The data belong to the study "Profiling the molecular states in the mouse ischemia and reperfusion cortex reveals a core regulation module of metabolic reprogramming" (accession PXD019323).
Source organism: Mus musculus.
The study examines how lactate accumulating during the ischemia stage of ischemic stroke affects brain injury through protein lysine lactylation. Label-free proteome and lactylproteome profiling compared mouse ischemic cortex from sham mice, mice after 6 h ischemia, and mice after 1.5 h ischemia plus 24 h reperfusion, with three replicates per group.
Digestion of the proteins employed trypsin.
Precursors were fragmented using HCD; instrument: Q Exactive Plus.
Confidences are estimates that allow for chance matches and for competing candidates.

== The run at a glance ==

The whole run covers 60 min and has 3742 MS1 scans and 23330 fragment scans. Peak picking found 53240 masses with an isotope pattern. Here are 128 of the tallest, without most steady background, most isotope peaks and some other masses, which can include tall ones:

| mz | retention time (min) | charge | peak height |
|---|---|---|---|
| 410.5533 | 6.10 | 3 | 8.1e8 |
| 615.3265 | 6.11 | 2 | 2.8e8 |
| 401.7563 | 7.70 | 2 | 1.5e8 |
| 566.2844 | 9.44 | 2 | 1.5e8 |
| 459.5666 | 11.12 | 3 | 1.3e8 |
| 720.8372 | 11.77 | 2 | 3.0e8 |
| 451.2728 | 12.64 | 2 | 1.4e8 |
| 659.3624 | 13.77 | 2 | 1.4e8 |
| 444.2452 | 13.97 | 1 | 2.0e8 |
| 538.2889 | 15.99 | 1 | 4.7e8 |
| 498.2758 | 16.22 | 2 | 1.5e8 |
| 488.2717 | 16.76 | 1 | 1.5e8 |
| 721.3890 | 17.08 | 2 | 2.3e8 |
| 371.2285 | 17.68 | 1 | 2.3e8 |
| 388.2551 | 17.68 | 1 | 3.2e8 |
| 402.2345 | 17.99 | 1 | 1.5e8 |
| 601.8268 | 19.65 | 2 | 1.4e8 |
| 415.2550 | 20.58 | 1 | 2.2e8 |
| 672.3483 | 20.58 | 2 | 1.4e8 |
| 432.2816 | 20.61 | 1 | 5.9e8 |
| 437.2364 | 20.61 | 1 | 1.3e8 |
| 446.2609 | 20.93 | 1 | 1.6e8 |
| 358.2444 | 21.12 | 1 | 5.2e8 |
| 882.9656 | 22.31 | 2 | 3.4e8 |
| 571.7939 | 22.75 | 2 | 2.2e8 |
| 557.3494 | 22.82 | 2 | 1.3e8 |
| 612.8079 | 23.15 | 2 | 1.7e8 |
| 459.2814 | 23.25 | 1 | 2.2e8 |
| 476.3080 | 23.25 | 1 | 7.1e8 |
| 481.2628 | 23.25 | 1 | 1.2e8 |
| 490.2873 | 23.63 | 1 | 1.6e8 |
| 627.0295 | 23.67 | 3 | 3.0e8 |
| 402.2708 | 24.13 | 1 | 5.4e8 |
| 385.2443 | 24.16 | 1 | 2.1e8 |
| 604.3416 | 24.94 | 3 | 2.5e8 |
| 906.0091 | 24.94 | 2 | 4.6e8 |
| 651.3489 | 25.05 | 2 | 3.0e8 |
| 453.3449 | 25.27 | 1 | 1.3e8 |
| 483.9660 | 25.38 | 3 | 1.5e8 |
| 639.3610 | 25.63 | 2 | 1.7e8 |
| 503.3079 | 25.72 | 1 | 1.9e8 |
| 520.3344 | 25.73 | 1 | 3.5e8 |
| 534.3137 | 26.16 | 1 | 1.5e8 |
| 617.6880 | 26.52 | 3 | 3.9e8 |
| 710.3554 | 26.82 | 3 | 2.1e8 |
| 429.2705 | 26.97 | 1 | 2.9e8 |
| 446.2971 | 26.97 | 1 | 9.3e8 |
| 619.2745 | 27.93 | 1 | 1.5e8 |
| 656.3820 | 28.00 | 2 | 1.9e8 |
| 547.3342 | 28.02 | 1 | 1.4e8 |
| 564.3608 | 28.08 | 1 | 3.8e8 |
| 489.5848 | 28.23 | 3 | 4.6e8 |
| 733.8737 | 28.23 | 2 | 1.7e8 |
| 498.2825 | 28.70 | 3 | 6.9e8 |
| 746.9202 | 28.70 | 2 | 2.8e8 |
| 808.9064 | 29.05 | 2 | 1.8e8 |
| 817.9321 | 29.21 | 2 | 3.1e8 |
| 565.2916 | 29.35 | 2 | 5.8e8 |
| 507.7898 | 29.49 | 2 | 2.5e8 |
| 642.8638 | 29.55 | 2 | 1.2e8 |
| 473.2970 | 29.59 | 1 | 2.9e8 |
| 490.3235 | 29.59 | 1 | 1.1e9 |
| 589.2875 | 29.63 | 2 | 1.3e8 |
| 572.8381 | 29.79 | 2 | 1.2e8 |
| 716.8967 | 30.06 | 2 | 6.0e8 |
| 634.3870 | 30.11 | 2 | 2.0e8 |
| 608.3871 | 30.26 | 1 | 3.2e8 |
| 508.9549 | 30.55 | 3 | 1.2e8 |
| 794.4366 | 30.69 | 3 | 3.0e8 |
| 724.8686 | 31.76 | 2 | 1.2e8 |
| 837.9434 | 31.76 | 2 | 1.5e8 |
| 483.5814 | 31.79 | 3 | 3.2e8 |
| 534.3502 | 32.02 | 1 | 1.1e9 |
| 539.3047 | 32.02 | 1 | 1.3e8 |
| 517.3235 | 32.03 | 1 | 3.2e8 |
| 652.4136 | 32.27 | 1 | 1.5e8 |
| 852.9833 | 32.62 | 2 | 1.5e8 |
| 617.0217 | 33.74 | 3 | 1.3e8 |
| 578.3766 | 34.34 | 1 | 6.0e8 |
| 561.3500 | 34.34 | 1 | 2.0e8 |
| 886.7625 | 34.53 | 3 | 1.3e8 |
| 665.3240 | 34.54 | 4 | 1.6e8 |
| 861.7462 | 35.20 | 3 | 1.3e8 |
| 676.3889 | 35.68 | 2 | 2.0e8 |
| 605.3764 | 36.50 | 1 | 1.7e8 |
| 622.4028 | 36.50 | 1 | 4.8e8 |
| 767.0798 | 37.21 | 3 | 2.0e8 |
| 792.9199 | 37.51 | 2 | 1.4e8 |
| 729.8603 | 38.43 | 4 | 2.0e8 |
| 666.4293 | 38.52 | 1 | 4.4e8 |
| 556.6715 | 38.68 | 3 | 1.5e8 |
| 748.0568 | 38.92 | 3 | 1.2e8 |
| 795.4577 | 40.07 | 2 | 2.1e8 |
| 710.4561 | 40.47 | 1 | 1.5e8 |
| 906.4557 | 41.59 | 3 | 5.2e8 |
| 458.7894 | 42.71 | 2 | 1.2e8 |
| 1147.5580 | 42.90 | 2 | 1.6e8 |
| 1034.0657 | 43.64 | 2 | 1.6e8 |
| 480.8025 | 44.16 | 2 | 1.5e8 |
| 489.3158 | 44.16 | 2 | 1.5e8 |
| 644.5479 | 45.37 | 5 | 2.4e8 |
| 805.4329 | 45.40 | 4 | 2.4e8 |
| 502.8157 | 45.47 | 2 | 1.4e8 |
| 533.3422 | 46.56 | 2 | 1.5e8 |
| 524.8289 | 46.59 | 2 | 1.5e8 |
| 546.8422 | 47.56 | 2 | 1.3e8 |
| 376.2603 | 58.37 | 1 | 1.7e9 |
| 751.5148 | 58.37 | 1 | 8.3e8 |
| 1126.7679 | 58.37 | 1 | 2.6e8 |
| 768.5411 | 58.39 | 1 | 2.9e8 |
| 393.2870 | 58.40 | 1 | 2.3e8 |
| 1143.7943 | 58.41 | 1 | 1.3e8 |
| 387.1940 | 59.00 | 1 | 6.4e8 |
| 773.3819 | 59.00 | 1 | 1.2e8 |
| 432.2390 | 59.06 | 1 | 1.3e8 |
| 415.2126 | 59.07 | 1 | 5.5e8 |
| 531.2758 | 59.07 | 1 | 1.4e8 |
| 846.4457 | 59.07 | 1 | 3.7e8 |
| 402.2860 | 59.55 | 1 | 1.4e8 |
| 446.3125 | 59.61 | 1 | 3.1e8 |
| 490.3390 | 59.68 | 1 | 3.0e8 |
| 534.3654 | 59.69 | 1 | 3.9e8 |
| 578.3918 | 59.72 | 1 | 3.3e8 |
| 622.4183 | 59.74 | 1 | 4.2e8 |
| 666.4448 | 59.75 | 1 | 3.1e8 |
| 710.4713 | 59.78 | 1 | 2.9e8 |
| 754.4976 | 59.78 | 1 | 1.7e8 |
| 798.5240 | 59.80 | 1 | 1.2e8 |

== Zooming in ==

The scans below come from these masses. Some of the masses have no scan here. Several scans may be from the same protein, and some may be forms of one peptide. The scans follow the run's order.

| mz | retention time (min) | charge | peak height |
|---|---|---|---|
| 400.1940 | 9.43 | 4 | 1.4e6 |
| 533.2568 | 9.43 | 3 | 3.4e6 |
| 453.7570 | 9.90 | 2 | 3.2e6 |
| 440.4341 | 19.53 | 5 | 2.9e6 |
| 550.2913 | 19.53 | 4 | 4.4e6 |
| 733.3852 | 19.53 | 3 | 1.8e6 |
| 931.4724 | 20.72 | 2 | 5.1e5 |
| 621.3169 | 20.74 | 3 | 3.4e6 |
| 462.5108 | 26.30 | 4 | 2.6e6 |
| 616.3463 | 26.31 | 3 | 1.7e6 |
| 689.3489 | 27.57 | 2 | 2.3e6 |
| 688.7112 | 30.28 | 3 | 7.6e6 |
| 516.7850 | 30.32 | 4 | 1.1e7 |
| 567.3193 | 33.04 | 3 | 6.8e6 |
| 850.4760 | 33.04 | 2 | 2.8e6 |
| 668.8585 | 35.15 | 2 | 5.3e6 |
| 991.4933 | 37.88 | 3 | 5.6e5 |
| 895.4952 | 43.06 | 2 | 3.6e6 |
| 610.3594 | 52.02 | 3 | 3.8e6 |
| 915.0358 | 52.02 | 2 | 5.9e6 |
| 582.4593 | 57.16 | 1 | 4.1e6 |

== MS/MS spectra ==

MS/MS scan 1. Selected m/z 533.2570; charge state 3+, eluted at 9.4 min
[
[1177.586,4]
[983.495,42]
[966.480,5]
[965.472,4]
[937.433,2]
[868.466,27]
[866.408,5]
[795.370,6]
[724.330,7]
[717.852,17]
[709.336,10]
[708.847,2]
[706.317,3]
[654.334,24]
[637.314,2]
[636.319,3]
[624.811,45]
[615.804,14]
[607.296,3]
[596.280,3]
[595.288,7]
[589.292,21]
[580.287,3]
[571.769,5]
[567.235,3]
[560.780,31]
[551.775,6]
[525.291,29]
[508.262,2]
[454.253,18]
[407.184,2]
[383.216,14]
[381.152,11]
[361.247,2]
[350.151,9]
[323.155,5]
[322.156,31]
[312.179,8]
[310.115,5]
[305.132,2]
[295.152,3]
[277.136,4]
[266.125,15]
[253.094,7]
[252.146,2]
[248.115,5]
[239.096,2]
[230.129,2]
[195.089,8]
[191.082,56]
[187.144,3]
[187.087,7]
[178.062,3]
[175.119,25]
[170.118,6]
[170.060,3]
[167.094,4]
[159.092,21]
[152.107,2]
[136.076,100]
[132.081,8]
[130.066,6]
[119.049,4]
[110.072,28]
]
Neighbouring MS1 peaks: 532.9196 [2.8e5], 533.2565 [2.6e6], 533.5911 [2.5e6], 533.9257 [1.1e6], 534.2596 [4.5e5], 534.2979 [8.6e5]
Identified fragments: 136.076 = imm Y; 624.811 = y_11 2+; 983.495 = y_8; 560.780 = y_9 2+; 322.156 = a_2; 525.291 = y_5; 110.072 = imm H; 868.466 = y_7; 175.119 = y_1; 654.334 = y_6; 589.292 = y_10 2+; 159.092 = imm W; 454.253 = y_4; 717.852 = y_12 2+; 266.125 = internal AGH; 383.216 = y_3; 615.804 = y_11-H2O 2+; 381.152 = internal AGHD; 709.336 = y_12-NH3 2+; 350.151 = b_2; 195.089 = internal GH; 312.179 = y_2; 253.094 = internal HD; 551.775 = y_9-H2O 2+; 310.115 = internal GHD; 167.094 = internal GH-CO; 295.152 = y_2-NH3; 580.287 = y_10-H2O 2+; 636.319 = y_6-H2O; 708.847 = y_12-H2O 2+; 508.262 = y_5-NH3
Ranking:
#1 YWAGHDK[hydroxyisobutyryl]EAAAHR (fairly confident, 90%)
From: Contactin-1 (Cntn1, P12960)

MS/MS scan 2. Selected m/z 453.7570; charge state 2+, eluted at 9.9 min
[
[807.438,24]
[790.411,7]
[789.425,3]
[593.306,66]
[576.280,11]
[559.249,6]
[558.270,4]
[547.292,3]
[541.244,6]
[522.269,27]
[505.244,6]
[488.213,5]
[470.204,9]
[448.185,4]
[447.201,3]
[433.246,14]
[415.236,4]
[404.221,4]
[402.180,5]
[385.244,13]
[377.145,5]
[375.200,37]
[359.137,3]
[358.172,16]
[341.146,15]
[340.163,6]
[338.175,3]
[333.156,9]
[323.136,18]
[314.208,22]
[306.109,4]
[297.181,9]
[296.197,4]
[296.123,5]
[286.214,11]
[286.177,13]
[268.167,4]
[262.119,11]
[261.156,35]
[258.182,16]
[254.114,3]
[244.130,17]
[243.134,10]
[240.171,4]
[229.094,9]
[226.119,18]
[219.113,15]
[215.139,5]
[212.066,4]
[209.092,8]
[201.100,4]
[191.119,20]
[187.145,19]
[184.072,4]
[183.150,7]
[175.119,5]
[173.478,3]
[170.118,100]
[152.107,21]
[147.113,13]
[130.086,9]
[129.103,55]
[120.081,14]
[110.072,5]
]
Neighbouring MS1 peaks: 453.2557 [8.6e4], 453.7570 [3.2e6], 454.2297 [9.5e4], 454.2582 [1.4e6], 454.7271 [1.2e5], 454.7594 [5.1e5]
Identified fragments: 593.306 = y_5; 129.103 = y_1-H2O; 375.200 = y_3; 261.156 = y_2; 522.269 = y_4; 807.438 = y_6; 314.208 = b_2; 191.119 = internal AF-CO; 244.130 = y_2-NH3; 258.182 = internal K[hydroxyisobutyryl]A-CO; 358.172 = y_3-NH3; 219.113 = internal AF; 120.081 = imm F; 433.246 = internal K[hydroxyisobutyryl]AF; 147.113 = y_1; 286.177 = internal K[hydroxyisobutyryl]A; 385.244 = b_3; 576.280 = y_5-NH3; 262.119 = internal FN; 286.214 = a_2; 229.094 = internal NN; 297.181 = b_2-NH3; 130.086 = y_1-NH3; 333.156 = internal AFN; 790.411 = y_6-NH3; 505.244 = y_4-NH3; 296.197 = b_2-H2O; 404.221 = y_6 2+; 201.100 = internal NN-CO; 547.292 = internal K[hydroxyisobutyryl]AFN; 447.201 = internal AFNN
Ranking:
#1 VK[hydroxyisobutyryl]AFNNK (fairly confident, 90%)
From: Contactin-1 (Cntn1, P12960)

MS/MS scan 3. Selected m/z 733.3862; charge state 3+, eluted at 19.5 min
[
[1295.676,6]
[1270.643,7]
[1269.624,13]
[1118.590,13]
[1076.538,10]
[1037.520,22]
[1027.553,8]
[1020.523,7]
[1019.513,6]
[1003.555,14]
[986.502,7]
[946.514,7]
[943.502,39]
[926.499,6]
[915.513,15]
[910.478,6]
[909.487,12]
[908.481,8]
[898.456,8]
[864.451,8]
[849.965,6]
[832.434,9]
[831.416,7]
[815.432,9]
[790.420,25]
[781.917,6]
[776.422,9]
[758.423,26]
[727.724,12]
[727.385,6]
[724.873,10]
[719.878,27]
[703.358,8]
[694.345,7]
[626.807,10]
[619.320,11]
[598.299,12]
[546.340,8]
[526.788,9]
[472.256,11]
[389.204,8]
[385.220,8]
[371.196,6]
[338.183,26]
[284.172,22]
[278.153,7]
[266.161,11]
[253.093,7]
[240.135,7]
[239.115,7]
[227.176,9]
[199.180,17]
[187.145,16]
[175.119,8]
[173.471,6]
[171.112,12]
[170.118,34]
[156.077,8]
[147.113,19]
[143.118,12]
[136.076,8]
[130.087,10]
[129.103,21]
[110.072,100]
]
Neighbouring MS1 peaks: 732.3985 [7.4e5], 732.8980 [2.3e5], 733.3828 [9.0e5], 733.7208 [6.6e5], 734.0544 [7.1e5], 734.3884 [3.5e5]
Identified fragments: 110.072 = imm H; 943.502 = b_8; 758.423 = b_6; 790.420 = b_13 2+; 284.172 = y_2; 129.103 = y_1-H2O; 147.113 = y_1; 199.180 = a_2; 1003.555 = y_8; 1118.590 = y_9; 598.299 = b_10 2+; 727.724 = precursor-H2O 3+ isotope; 266.161 = y_2-H2O; 472.256 = y_4; 619.320 = y_5; 626.807 = b_11 2+; 130.087 = y_1-NH3; 724.873 = b_12-H2O 2+; 227.176 = b_2; 815.432 = b_7; 898.456 = b_15-H2O 2+; 136.076 = imm Y; 385.220 = y_3; 546.340 = b_4; 986.502 = y_16 2+; 239.115 = internal TH; 253.093 = internal HD; 727.385 = precursor-H2O 3+; 371.196 = b_6-NH3 2+
Ranking:
#1 ILYRPDGQHDGK[hydroxyisobutyryl]LFSTHK (fairly confident, 90%)
From: Contactin-1 (Cntn1, P12960)

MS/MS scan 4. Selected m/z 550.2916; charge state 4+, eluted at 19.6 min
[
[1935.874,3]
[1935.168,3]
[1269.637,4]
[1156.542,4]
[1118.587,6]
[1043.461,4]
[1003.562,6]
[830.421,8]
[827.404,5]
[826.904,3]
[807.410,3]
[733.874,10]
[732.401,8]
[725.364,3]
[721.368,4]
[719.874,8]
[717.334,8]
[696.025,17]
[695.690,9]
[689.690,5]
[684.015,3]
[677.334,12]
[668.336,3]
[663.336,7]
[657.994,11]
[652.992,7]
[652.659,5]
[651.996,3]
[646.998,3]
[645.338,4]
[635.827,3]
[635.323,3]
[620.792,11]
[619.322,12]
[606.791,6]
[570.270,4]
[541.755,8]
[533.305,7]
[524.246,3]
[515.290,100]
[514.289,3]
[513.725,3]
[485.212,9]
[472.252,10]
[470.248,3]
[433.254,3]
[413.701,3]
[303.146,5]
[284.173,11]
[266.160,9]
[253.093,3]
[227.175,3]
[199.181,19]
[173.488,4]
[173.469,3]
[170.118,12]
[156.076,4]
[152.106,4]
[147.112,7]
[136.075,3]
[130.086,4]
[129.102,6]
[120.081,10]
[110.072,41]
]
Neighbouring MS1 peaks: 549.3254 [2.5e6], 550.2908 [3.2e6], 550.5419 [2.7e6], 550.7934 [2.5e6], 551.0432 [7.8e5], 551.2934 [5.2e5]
The same neutral mass as scan 3, at another charge and at about the same time. Recurring here: that scan's b_2, y_1, y_2, y_4, y_5, y_8 and y_9.
Identified fragments: 110.072 = imm H; 199.181 = a_2; 696.025 = y_17 3+ isotope; 619.322 = y_5; 657.994 = y_16 3+; 284.173 = y_2; 120.081 = imm F; 472.252 = y_4; 733.874 = b_12 2+; 695.690 = y_17 3+; 266.160 = y_2-H2O; 732.401 = y_6; 147.112 = y_1; 1003.562 = y_8; 1118.587 = y_9; 129.102 = y_1-H2O; 827.404 = y_14 2+ isotope; 130.086 = y_1-NH3; 433.254 = internal LYR; 826.904 = y_14 2+; 136.075 = imm Y; 524.246 = internal HDGK[hydroxyisobutyryl]; 227.175 = b_2; 725.364 = b_12-NH3 2+
Ranking:
#1 ILYRPDGQHDGK[hydroxyisobutyryl]LFSTHK (fairly confident, 90%)
From: Contactin-1 (Cntn1, P12960)

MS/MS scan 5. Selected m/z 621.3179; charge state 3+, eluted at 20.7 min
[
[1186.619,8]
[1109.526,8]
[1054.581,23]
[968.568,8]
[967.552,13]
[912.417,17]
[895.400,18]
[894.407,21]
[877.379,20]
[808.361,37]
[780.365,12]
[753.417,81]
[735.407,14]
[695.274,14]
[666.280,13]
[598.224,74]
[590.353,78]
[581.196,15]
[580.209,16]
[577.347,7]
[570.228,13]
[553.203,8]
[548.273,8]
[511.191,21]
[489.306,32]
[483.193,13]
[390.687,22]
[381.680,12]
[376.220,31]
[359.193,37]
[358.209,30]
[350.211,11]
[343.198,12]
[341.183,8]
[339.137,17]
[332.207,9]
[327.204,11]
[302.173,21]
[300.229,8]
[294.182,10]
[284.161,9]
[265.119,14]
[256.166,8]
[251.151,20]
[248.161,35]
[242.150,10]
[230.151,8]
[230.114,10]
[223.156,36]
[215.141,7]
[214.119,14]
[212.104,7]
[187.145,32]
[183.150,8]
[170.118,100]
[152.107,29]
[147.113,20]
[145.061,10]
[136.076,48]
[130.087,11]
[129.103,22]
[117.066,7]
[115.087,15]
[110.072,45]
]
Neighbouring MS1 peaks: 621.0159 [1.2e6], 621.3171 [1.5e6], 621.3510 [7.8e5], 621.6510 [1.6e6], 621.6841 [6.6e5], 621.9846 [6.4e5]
Identified fragments: 753.417 = y_6; 590.353 = y_5; 598.224 = b_6; 136.076 = imm Y; 110.072 = imm H; 359.193 = y_3-NH3; 808.361 = b_8; 248.161 = y_2; 187.145 = internal TI-CO; 489.306 = y_4; 376.220 = y_3; 358.209 = y_3-H2O; 1054.581 = y_8; 129.103 = y_1-H2O; 511.191 = b_5; 302.173 = internal SK[hydroxyisobutyryl]; 877.379 = b_9-H2O; 147.113 = y_1; 895.400 = b_9; 339.137 = b_7-H2O 2+; 580.209 = b_6-H2O; 581.196 = b_6-NH3; 265.119 = internal YT; 695.274 = b_7; 735.407 = y_6-H2O; 483.193 = a_5; 967.552 = y_7; 570.228 = a_6; 343.198 = internal TIQ; 780.365 = a_8; 130.087 = y_1-NH3; 242.150 = internal IQ; 145.061 = b_2; 230.114 = internal QT; 284.161 = internal SK[hydroxyisobutyryl]-H2O; 230.151 = y_2-H2O; 1109.526 = b_10; 117.066 = a_2; 212.104 = internal QT-H2O; 215.141 = internal TI
Ranking:
#1 GSDNHSPISK[hydroxyisobutyryl]YTIQTK (fairly confident, 90%)
From: Contactin-1 (Cntn1, P12960)

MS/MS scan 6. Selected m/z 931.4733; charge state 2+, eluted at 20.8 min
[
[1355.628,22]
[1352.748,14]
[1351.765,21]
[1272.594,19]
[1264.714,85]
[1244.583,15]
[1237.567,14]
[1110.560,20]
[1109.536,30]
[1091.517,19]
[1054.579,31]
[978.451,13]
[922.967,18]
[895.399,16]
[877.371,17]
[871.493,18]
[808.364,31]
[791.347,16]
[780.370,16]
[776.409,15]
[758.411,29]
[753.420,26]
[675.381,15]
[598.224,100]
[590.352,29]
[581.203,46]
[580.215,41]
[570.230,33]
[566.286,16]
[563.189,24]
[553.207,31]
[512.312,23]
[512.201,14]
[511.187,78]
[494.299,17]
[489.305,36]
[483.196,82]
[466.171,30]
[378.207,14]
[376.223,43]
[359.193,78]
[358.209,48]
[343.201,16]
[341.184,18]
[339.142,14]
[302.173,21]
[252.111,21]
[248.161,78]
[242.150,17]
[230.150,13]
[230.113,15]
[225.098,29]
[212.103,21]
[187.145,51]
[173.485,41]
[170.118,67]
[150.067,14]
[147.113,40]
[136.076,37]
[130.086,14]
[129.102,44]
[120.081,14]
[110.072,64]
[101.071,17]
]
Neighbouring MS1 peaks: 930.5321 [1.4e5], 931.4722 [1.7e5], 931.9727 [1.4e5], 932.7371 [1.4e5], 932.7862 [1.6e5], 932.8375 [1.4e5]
Same neutral mass as scan 5, at another charge and at about the same time. Recurring here: that scan's b_10, y_1, y_2, y_3, y_4, y_5, y_6 and y_8.
Identified fragments: 598.224 = b_6; 1264.714 = y_10; 483.196 = a_5; 359.193 = y_3-NH3; 248.161 = y_2; 511.187 = b_5; 110.072 = imm H; 358.209 = y_3-H2O; 581.203 = b_6-NH3; 129.102 = y_1-H2O; 376.223 = y_3; 580.215 = b_6-H2O; 147.113 = y_1; 136.076 = imm Y; 489.305 = y_4; 570.230 = a_6; 808.364 = b_8; 1054.579 = y_8; 1109.536 = b_10; 225.098 = internal HS; 590.352 = y_5; 753.420 = y_6; 512.312 = internal PISK[hydroxyisobutyryl]; 1355.628 = b_12-H2O; 252.111 = internal NH; 302.173 = internal SK[hydroxyisobutyryl]; 1351.765 = y_11; 212.103 = internal QT-H2O; 1272.594 = b_11; 1091.517 = b_10-H2O; 922.967 = precursor-NH3 2+; 101.071 = imm Q; 242.150 = internal IQ; 877.371 = b_9-H2O; 895.399 = b_9; 566.286 = internal SK[hydroxyisobutyryl]YT; 780.370 = a_8; 791.347 = b_8-NH3; 343.201 = internal TIQ; 230.113 = internal QT; 378.207 = internal K[hydroxyisobutyryl]Y; 130.086 = y_1-NH3; 339.142 = internal NHS; 230.150 = y_2-H2O
Ranking:
#1 GSDNHSPISK[hydroxyisobutyryl]YTIQTK (fairly confident, 90%)
From: Contactin-1 (Cntn1, P12960)

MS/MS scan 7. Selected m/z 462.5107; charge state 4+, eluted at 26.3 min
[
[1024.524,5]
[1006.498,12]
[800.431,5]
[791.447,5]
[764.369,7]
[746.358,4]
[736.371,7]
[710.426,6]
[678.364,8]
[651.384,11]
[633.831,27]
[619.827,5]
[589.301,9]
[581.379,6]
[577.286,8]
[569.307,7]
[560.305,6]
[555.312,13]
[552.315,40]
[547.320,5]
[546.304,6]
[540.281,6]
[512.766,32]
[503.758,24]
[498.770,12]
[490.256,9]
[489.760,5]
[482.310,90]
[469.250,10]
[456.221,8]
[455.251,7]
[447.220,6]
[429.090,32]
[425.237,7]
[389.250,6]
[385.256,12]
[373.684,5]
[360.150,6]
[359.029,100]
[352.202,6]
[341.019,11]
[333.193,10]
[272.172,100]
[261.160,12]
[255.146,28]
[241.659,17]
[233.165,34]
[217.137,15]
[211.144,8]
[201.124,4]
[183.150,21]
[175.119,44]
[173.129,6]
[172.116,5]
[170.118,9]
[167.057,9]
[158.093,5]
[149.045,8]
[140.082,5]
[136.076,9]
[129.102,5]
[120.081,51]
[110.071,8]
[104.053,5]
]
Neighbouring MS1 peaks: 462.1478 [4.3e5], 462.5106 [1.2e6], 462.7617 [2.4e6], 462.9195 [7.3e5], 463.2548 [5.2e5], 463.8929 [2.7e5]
Identified fragments: 272.172 = y_2; 482.310 = y_4; 120.081 = imm F; 175.119 = y_1; 552.315 = internal K[hydroxyisobutyryl]HSI; 233.165 = a_2; 512.766 = b_8 2+; 255.146 = y_2-NH3; 633.831 = b_10 2+; 503.758 = b_8-H2O 2+; 183.150 = internal PI-CO; 241.659 = y_4 2+; 261.160 = b_2; 385.256 = y_3; 469.250 = b_7 2+; 211.144 = internal PI; 110.071 = imm H; 569.307 = b_9 2+; 560.305 = b_9-H2O 2+; 540.281 = internal STHK[hydroxyisobutyryl]; 710.426 = y_6; 173.129 = internal SI-CO; 581.379 = y_5; 158.093 = y_1-NH3; 1024.524 = b_8; 800.431 = b_6; 201.124 = internal SI
Ranking:
#1 LFSTHK[hydroxyisobutyryl]HSIEVPIPR (fairly confident, 85%)
From: Contactin-1 (Cntn1, P12960)

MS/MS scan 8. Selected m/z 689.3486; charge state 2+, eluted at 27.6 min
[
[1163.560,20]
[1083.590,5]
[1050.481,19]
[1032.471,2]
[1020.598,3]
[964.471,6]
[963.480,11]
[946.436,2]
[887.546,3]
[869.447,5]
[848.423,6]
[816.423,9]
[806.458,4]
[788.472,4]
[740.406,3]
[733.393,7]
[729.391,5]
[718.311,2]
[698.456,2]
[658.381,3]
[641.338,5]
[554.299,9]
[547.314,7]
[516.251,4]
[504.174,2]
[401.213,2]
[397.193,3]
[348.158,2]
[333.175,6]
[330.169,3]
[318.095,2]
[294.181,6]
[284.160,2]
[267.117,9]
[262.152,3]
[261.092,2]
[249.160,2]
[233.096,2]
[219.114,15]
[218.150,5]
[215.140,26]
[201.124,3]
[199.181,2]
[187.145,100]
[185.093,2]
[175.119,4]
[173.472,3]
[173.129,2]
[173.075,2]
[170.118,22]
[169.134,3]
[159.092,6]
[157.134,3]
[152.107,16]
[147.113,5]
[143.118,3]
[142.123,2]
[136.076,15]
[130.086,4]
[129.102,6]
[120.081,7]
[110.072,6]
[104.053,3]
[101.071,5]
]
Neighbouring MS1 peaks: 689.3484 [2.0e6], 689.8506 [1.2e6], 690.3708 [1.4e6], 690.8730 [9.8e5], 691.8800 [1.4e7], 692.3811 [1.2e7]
Identified fragments: 187.145 = a_2; 215.140 = b_2; 1163.560 = y_9; 1050.481 = y_8; 547.314 = y_4; 733.393 = y_5; 848.423 = y_6; 333.175 = y_3; 159.092 = imm W; 129.102 = y_1-H2O; 147.113 = y_1; 218.150 = y_2; 130.086 = y_1-NH3; 516.251 = internal DWK[hydroxyisobutyryl]; 201.124 = y_2-NH3; 330.169 = internal K[hydroxyisobutyryl]D; 318.095 = internal SDD; 504.174 = internal SDDW; 1032.471 = y_8-H2O
Ranking:
#1 TILSDDWK[hydroxyisobutyryl]DAK (fairly confident, 90%)
From: Contactin-1 (Cntn1, P12960)

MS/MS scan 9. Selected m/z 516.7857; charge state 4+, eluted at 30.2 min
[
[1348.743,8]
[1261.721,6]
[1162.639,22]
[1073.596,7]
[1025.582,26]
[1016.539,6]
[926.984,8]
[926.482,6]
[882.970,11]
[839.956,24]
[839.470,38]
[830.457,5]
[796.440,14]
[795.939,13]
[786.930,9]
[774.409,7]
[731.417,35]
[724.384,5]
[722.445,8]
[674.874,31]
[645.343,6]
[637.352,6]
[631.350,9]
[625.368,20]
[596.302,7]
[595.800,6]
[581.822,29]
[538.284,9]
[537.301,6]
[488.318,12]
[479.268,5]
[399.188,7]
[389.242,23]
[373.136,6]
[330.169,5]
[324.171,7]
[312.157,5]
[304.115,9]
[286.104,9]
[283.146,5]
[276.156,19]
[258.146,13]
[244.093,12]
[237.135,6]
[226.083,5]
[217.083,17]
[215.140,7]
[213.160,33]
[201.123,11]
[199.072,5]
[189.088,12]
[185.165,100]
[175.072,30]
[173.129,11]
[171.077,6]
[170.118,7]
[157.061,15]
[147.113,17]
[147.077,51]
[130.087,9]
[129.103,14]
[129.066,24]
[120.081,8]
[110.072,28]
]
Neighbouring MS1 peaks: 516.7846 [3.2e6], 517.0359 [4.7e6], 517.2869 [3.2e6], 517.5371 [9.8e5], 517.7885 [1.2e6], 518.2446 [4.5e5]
Identified fragments: 185.165 = a_2; 147.077 = internal SS-CO; 731.417 = y_11 2+; 213.160 = b_2; 674.874 = y_10 2+; 175.072 = internal SS; 581.822 = y_8 2+; 110.072 = imm H; 1025.582 = y_7; 389.242 = y_3; 1162.639 = y_8; 625.368 = y_5; 276.156 = y_2; 147.113 = y_1; 217.083 = internal SE; 157.061 = internal SS-H2O; 796.440 = y_12 2+ isotope; 129.103 = y_1-H2O; 258.146 = y_2-H2O; 795.939 = y_12 2+; 189.088 = internal SE-CO; 882.970 = y_14 2+; 173.129 = internal LS-CO; 201.123 = internal LS; 304.115 = internal SSE; 286.104 = internal SSE-H2O; 130.087 = y_1-NH3; 786.930 = y_12-H2O 2+; 926.984 = y_15 2+ isotope; 1348.743 = y_10; 926.482 = y_15 2+; 237.135 = internal VH; 637.352 = internal VHWK[hydroxyisobutyryl]; 330.169 = internal SEI; 830.457 = y_13-H2O 2+; 199.072 = internal SE-H2O; 312.157 = internal SEI-H2O
Ranking:
#1 VLSSSEISVHWK[hydroxyisobutyryl]HVLEK (fairly confident, 85%)
From: Contactin-1 (Cntn1, P12960)

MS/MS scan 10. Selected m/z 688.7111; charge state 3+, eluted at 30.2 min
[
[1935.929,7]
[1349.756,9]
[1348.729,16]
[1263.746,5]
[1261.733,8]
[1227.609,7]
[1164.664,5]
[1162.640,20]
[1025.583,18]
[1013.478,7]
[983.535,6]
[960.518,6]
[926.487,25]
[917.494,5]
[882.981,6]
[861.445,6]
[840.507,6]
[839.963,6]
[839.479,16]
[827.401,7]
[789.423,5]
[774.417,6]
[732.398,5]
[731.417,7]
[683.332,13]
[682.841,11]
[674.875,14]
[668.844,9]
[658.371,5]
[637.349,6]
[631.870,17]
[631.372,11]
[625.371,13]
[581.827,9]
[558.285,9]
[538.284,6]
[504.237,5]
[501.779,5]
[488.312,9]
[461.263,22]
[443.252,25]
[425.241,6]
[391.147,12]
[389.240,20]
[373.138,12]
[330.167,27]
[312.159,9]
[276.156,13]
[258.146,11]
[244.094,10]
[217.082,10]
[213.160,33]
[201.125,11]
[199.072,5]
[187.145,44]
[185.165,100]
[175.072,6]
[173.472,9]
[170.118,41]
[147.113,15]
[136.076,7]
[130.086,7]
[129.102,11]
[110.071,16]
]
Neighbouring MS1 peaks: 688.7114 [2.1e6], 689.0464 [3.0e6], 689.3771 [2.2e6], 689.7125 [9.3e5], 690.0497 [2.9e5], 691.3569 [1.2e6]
The same neutral mass as scan 9, in a different charge state and at about the same time. Recurring here: that scan's y_5, y_7, y_8, y_8 2+, y_10, y_10 2+, y_11 2+ and y_15 2+.
Identified fragments: 185.165 = a_2; 213.160 = b_2; 330.167 = internal SEI; 926.487 = y_15 2+; 1162.640 = y_8; 389.240 = y_3; 1025.583 = y_7; 110.071 = imm H; 1348.729 = y_10; 147.113 = y_1; 674.875 = y_10 2+; 276.156 = y_2; 625.371 = y_5; 391.147 = internal SSSE; 201.125 = internal LS; 129.102 = y_1-H2O; 258.146 = y_2-H2O; 217.082 = internal SE; 312.159 = internal SEI-H2O; 488.312 = y_4; 581.827 = y_8 2+; 731.417 = y_11 2+; 130.086 = y_1-NH3; 637.349 = internal VHWK[hydroxyisobutyryl]; 175.072 = internal SS; 199.072 = internal SE-H2O
Ranking:
#1 VLSSSEISVHWK[hydroxyisobutyryl]HVLEK (fairly confident, 85%)
From: Contactin-1 (Cntn1, P12960)

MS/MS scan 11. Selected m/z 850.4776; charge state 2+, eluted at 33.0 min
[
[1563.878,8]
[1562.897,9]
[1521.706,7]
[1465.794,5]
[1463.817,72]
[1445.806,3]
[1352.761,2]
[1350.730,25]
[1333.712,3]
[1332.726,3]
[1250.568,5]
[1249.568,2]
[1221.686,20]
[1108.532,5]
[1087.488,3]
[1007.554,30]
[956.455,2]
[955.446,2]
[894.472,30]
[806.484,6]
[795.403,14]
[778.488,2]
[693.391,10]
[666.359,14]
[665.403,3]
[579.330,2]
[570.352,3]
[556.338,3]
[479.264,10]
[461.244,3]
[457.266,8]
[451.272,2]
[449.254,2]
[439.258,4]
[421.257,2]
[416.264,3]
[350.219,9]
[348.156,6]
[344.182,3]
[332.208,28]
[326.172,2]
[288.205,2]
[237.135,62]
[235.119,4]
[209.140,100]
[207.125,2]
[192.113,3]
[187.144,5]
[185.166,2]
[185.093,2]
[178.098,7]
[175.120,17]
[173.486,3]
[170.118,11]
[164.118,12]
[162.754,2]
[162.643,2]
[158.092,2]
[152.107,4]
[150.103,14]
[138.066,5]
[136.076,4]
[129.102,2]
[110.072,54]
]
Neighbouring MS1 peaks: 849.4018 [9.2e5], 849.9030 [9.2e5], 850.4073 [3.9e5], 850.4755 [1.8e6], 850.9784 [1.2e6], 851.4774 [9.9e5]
Identified fragments: 209.140 = a_2; 1463.817 = y_11; 237.135 = b_2; 110.072 = imm H; 894.472 = y_7; 1007.554 = y_8; 332.208 = b_3-H2O; 1350.730 = y_10; 1221.686 = y_9; 175.120 = y_1; 666.359 = y_5; 795.403 = y_6; 479.264 = b_4; 693.391 = b_5; 350.219 = b_3; 1562.897 = y_12; 457.266 = internal LEK[hydroxyisobutyryl]; 806.484 = b_6; 136.076 = imm Y; 439.258 = internal LEK[hydroxyisobutyryl]-H2O; 416.264 = y_3; 556.338 = internal VLEK[hydroxyisobutyryl]; 1333.712 = y_10-NH3; 1332.726 = y_10-H2O; 1445.806 = y_11-H2O; 665.403 = a_5; 570.352 = internal LEK[hydroxyisobutyryl]I; 344.182 = internal EK[hydroxyisobutyryl]; 778.488 = a_6; 579.330 = y_4; 326.172 = internal EK[hydroxyisobutyryl]-H2O; 288.205 = y_2; 158.092 = y_1-NH3
Ranking:
#1 HVLEK[hydroxyisobutyryl]IVESYQIR (fairly confident, 90%)
From: Contactin-1 (Cntn1, P12960)

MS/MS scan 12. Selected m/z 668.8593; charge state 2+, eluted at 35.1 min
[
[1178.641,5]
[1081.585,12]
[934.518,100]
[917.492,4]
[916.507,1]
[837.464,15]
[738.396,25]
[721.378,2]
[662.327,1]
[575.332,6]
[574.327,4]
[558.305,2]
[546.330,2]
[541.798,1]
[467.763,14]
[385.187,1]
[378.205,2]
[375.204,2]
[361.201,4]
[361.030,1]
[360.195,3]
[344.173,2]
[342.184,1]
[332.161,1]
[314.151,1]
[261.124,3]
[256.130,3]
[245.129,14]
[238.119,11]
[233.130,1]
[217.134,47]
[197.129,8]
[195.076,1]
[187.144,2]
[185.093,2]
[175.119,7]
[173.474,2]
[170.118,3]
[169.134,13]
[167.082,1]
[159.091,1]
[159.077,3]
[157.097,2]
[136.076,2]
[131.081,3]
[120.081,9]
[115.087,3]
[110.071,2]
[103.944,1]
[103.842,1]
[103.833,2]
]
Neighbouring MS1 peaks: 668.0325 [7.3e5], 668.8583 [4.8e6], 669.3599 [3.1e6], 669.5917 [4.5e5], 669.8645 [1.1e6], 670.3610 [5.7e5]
Identified fragments: 934.518 = y_6; 217.134 = internal PF-CO; 738.396 = y_4; 837.464 = y_5; 467.763 = y_6 2+; 245.129 = internal PF; 169.134 = internal PV-CO; 1081.585 = y_7; 238.119 = b_3-H2O; 120.081 = imm F; 197.129 = internal PV; 175.119 = y_1; 575.332 = y_3; 1178.641 = y_8; 361.201 = y_2; 574.327 = internal PVYK[hydroxyisobutyryl]; 917.492 = y_6-NH3; 131.081 = a_2; 159.077 = b_2; 360.195 = internal PVY; 256.130 = b_3; 136.076 = imm Y; 344.173 = y_2-NH3; 378.205 = internal YK[hydroxyisobutyryl]; 558.305 = y_3-NH3; 185.093 = internal SP; 157.097 = internal SP-CO; 314.151 = internal SPF-H2O; 332.161 = internal SPF; 385.187 = b_4-H2O; 167.082 = internal SP-H2O; 342.184 = internal PFP; 159.091 = imm W
Ranking:
#1 ASPFPVYK[hydroxyisobutyryl]WR (fairly confident, 90%)
From: Contactin-1 (Cntn1, P12960)

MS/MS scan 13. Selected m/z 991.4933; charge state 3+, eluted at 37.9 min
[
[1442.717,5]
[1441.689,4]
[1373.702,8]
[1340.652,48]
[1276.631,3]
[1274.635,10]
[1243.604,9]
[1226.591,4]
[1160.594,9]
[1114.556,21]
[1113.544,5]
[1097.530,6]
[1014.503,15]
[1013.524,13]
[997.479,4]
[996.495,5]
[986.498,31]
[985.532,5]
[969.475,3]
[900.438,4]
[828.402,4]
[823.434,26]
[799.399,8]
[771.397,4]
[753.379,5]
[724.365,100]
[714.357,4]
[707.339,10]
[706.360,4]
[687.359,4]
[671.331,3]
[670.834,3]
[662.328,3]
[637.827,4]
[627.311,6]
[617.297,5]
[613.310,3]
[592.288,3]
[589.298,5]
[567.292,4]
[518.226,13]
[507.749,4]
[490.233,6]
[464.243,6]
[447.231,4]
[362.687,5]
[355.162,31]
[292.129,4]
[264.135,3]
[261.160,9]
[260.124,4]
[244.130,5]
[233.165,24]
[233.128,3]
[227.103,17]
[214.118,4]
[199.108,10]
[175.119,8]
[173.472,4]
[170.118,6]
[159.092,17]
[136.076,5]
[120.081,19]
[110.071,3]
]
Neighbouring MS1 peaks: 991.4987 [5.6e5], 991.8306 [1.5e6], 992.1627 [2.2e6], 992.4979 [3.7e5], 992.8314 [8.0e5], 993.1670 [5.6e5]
Identified fragments: 724.365 = y_6; 1340.652 = y_11; 355.162 = internal PEQ; 986.498 = y_8; 823.434 = y_7; 233.165 = a_2; 1114.556 = y_9; 120.081 = imm F; 227.103 = internal PE; 159.092 = imm W; 1013.524 = b_7; 518.226 = internal PEQY; 199.108 = internal TP; 707.339 = y_6-NH3; 1274.635 = b_9; 1243.604 = y_10; 1160.594 = b_8; 261.160 = b_2; 175.119 = y_1; 1373.702 = b_10; 799.399 = b_6; 464.243 = y_4; 1097.530 = y_9-NH3; 627.311 = y_5; 362.687 = y_6 2+; 617.297 = internal PEQYV; 136.076 = imm Y; 996.495 = b_7-NH3; 985.532 = a_7; 1442.717 = b_11-H2O; 771.397 = a_6; 687.359 = b_10 2+; 637.827 = b_9 2+; 1441.689 = y_12; 292.129 = internal QY; 1226.591 = y_10-NH3; 567.292 = internal TNHK[hydroxyisobutyryl]; 260.124 = internal SAT; 214.118 = internal NV; 706.360 = y_6-H2O; 110.071 = imm H; 969.475 = y_8-NH3; 671.331 = y_11 2+ isotope; 264.135 = internal QY-CO; 662.328 = b_5; 613.310 = internal NHK[hydroxyisobutyryl]F; 670.834 = y_11 2+
Ranking:
#1 FIWTNHK[hydroxyisobutyryl]FNVSATPEQYVPYSTTR (fairly confident, 90%)
From: NADH dehydrogenase [ubiquinone] 1 alpha subcomplex subunit 12 (Ndufa12, Q7TMF3)

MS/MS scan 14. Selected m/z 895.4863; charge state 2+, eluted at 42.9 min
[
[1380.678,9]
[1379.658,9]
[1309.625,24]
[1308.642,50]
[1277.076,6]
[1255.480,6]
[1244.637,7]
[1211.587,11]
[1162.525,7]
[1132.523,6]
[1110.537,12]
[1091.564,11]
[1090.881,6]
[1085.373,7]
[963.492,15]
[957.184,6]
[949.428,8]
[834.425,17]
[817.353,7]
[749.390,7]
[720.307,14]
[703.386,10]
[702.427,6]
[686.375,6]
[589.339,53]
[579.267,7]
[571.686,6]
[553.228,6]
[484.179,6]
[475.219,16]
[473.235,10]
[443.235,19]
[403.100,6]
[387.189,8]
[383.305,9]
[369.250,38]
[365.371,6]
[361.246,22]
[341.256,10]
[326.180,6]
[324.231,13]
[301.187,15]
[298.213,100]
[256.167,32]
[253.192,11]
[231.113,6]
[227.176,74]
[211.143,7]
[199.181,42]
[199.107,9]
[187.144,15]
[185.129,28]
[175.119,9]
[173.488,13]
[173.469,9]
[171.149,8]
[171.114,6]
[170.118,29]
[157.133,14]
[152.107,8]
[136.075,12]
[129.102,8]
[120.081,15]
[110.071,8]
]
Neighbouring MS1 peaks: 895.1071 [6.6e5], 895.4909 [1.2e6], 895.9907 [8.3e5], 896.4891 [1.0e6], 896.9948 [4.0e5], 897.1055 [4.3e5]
Identified fragments: 298.213 = b_3; 227.176 = b_2; 589.339 = y_4; 1308.642 = y_10; 199.181 = a_2; 369.250 = internal LALA; 256.167 = internal ALA; 185.129 = internal LA; 361.246 = y_2; 443.235 = internal PMK[hydroxyisobutyryl]; 834.425 = y_6; 475.219 = internal PTFE; 120.081 = imm F; 157.133 = internal LA-CO; 720.307 = internal PTFEMN; 1110.537 = y_8; 1211.587 = y_9; 703.386 = y_5; 473.235 = y_7-H2O 2+; 1379.658 = y_11; 199.107 = internal PT; 129.102 = y_1-H2O; 171.114 = internal PT-CO
Ranking:
#1 ILALAPTFEMNPMK[hydroxyisobutyryl]K (fairly confident, 85%)
From: Contactin-1 (Cntn1, P12960)

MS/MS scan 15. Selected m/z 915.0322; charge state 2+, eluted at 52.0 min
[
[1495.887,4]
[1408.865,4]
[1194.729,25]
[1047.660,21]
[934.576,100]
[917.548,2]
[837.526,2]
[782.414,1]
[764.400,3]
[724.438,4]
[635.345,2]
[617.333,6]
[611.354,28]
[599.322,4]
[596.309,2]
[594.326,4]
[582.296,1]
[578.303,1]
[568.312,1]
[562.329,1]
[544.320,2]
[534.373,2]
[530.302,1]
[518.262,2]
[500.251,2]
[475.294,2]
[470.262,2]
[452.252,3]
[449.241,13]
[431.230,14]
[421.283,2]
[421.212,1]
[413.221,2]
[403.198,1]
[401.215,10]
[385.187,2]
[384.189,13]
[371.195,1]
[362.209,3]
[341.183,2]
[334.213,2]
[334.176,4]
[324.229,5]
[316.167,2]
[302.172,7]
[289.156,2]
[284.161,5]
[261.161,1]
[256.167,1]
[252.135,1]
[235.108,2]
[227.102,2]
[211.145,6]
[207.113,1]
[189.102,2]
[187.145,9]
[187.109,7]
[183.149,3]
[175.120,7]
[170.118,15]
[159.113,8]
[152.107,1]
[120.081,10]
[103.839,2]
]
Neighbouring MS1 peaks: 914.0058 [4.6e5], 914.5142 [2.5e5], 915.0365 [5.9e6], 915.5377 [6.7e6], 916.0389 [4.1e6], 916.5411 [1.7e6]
Identified fragments: 934.576 = y_8; 611.354 = y_5; 1194.729 = y_10; 1047.660 = y_9; 431.230 = internal FSK[hydroxyisobutyryl]-H2O; 449.241 = internal FSK[hydroxyisobutyryl]; 384.189 = y_3-NH3; 401.215 = y_3; 120.081 = imm F; 159.113 = a_2; 187.109 = b_2; 302.172 = internal SK[hydroxyisobutyryl]; 175.120 = y_1; 211.145 = internal IP; 617.333 = b_5-H2O; 324.229 = internal IPL; 284.161 = internal SK[hydroxyisobutyryl]-H2O; 594.326 = y_5-NH3; 1408.865 = y_11; 1495.887 = y_12; 724.438 = y_6; 334.176 = b_3; 764.400 = b_6-H2O; 183.149 = internal IP-CO; 362.209 = internal K[hydroxyisobutyryl]F; 334.213 = internal K[hydroxyisobutyryl]F-CO; 421.283 = internal PLIP; 596.309 = internal FSK[hydroxyisobutyryl]F; 235.108 = internal FS; 917.548 = y_8-NH3; 837.526 = y_7; 475.294 = internal K[hydroxyisobutyryl]FI; 316.167 = b_3-H2O; 635.345 = b_5; 544.320 = b_9-H2O 2+; 227.102 = internal PE; 261.161 = internal FI; 207.113 = internal FS-CO; 403.198 = b_4-H2O; 782.414 = b_6; 562.329 = internal SK[hydroxyisobutyryl]FI; 421.212 = b_4
Ranking:
#1 SVFSK[hydroxyisobutyryl]FIPLIPIPER (fairly confident, 90%)
From: Contactin-1 (Cntn1, P12960)

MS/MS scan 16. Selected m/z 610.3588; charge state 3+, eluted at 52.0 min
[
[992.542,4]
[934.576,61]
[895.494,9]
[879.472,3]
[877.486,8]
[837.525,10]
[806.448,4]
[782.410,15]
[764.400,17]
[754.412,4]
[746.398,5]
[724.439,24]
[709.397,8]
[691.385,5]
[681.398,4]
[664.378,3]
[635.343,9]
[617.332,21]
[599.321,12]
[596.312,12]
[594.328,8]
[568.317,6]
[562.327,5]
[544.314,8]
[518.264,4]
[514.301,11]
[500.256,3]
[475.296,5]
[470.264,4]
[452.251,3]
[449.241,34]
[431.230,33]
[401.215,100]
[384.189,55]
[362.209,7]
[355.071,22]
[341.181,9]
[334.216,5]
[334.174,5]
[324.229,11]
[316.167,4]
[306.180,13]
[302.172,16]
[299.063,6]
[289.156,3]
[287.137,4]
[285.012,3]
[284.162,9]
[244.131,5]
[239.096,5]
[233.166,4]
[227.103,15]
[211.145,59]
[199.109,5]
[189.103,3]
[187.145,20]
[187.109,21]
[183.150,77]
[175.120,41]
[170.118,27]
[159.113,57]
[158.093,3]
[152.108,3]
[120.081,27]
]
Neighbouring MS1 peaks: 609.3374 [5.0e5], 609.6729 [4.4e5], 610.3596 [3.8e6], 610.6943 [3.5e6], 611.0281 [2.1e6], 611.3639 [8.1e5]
The same neutral mass as scan 15, at another charge and at about the same time. Recurring here: scan 15's b_3, b_5, b_6, y_1, y_3, y_6, y_7 and y_8.
Identified fragments: 401.215 = y_3; 183.150 = internal IP-CO; 934.576 = y_8; 211.145 = internal IP; 159.113 = a_2; 384.189 = y_3-NH3; 175.120 = y_1; 449.241 = internal FSK[hydroxyisobutyryl]; 431.230 = internal FSK[hydroxyisobutyryl]-H2O; 120.081 = imm F; 724.439 = y_6; 187.109 = b_2; 617.332 = b_5-H2O; 764.400 = b_6-H2O; 302.172 = internal SK[hydroxyisobutyryl]; 782.410 = b_6; 227.103 = internal PE; 306.180 = y_5 2+; 596.312 = internal FSK[hydroxyisobutyryl]F; 324.229 = internal IPL; 514.301 = y_4; 837.525 = y_7; 284.162 = internal SK[hydroxyisobutyryl]-H2O; 635.343 = b_5; 895.494 = b_7; 594.328 = y_5-NH3; 877.486 = b_7-H2O; 544.314 = b_9-H2O 2+; 362.209 = internal K[hydroxyisobutyryl]F; 475.296 = internal K[hydroxyisobutyryl]FI; 199.109 = internal PE-CO; 562.327 = internal SK[hydroxyisobutyryl]FI; 334.174 = b_3; 334.216 = internal K[hydroxyisobutyryl]F-CO; 754.412 = a_6; 992.542 = b_8; 287.137 = y_2-NH3; 316.167 = b_3-H2O; 158.093 = y_1-NH3
Ranking:
#1 SVFSK[hydroxyisobutyryl]FIPLIPIPER (fairly confident, 90%)
From: Contactin-1 (Cntn1, P12960)

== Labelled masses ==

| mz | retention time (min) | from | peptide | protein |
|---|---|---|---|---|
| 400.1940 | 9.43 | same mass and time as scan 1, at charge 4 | YWAGHDK[hydroxyisobutyryl]EAAAHR | Cntn1 |
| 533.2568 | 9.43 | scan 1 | YWAGHDK[hydroxyisobutyryl]EAAAHR | Cntn1 |
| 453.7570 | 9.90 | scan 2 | VK[hydroxyisobutyryl]AFNNK | Cntn1 |
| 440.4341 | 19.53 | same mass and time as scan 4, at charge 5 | ILYRPDGQHDGK[hydroxyisobutyryl]LFSTHK | Cntn1 |
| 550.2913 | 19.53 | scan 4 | ILYRPDGQHDGK[hydroxyisobutyryl]LFSTHK | Cntn1 |
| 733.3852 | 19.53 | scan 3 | ILYRPDGQHDGK[hydroxyisobutyryl]LFSTHK | Cntn1 |
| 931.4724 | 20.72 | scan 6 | GSDNHSPISK[hydroxyisobutyryl]YTIQTK | Cntn1 |
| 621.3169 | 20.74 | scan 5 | GSDNHSPISK[hydroxyisobutyryl]YTIQTK | Cntn1 |
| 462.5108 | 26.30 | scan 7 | LFSTHK[hydroxyisobutyryl]HSIEVPIPR | Cntn1 |
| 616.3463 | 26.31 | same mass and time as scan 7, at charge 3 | LFSTHK[hydroxyisobutyryl]HSIEVPIPR | Cntn1 |
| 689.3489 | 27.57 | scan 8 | TILSDDWK[hydroxyisobutyryl]DAK | Cntn1 |
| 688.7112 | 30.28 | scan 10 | VLSSSEISVHWK[hydroxyisobutyryl]HVLEK | Cntn1 |
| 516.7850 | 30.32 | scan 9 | VLSSSEISVHWK[hydroxyisobutyryl]HVLEK | Cntn1 |
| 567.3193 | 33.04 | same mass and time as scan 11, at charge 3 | HVLEK[hydroxyisobutyryl]IVESYQIR | Cntn1 |
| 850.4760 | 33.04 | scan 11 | HVLEK[hydroxyisobutyryl]IVESYQIR | Cntn1 |
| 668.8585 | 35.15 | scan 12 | ASPFPVYK[hydroxyisobutyryl]WR | Cntn1 |
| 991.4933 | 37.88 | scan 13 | FIWTNHK[hydroxyisobutyryl]FNVSATPEQYVPYSTTR | Ndufa12 |
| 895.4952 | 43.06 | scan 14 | ILALAPTFEMNPMK[hydroxyisobutyryl]K | Cntn1 |
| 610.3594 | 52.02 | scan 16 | SVFSK[hydroxyisobutyryl]FIPLIPIPER | Cntn1 |
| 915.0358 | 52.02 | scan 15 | SVFSK[hydroxyisobutyryl]FIPLIPIPER | Cntn1 |
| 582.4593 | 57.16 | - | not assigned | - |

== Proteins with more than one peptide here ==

- Scans 1, 2, 3, 4, 5, 6, 7, 8, 9, 10, 11, 12, 14, 15 and 16: 11 peptides of Contactin-1 (Cntn1, P12960). These scans cover residues 69-78, 221-235, 408-422, 629-655, 786-792, 821-858 and 944-970 of its 1020 residues.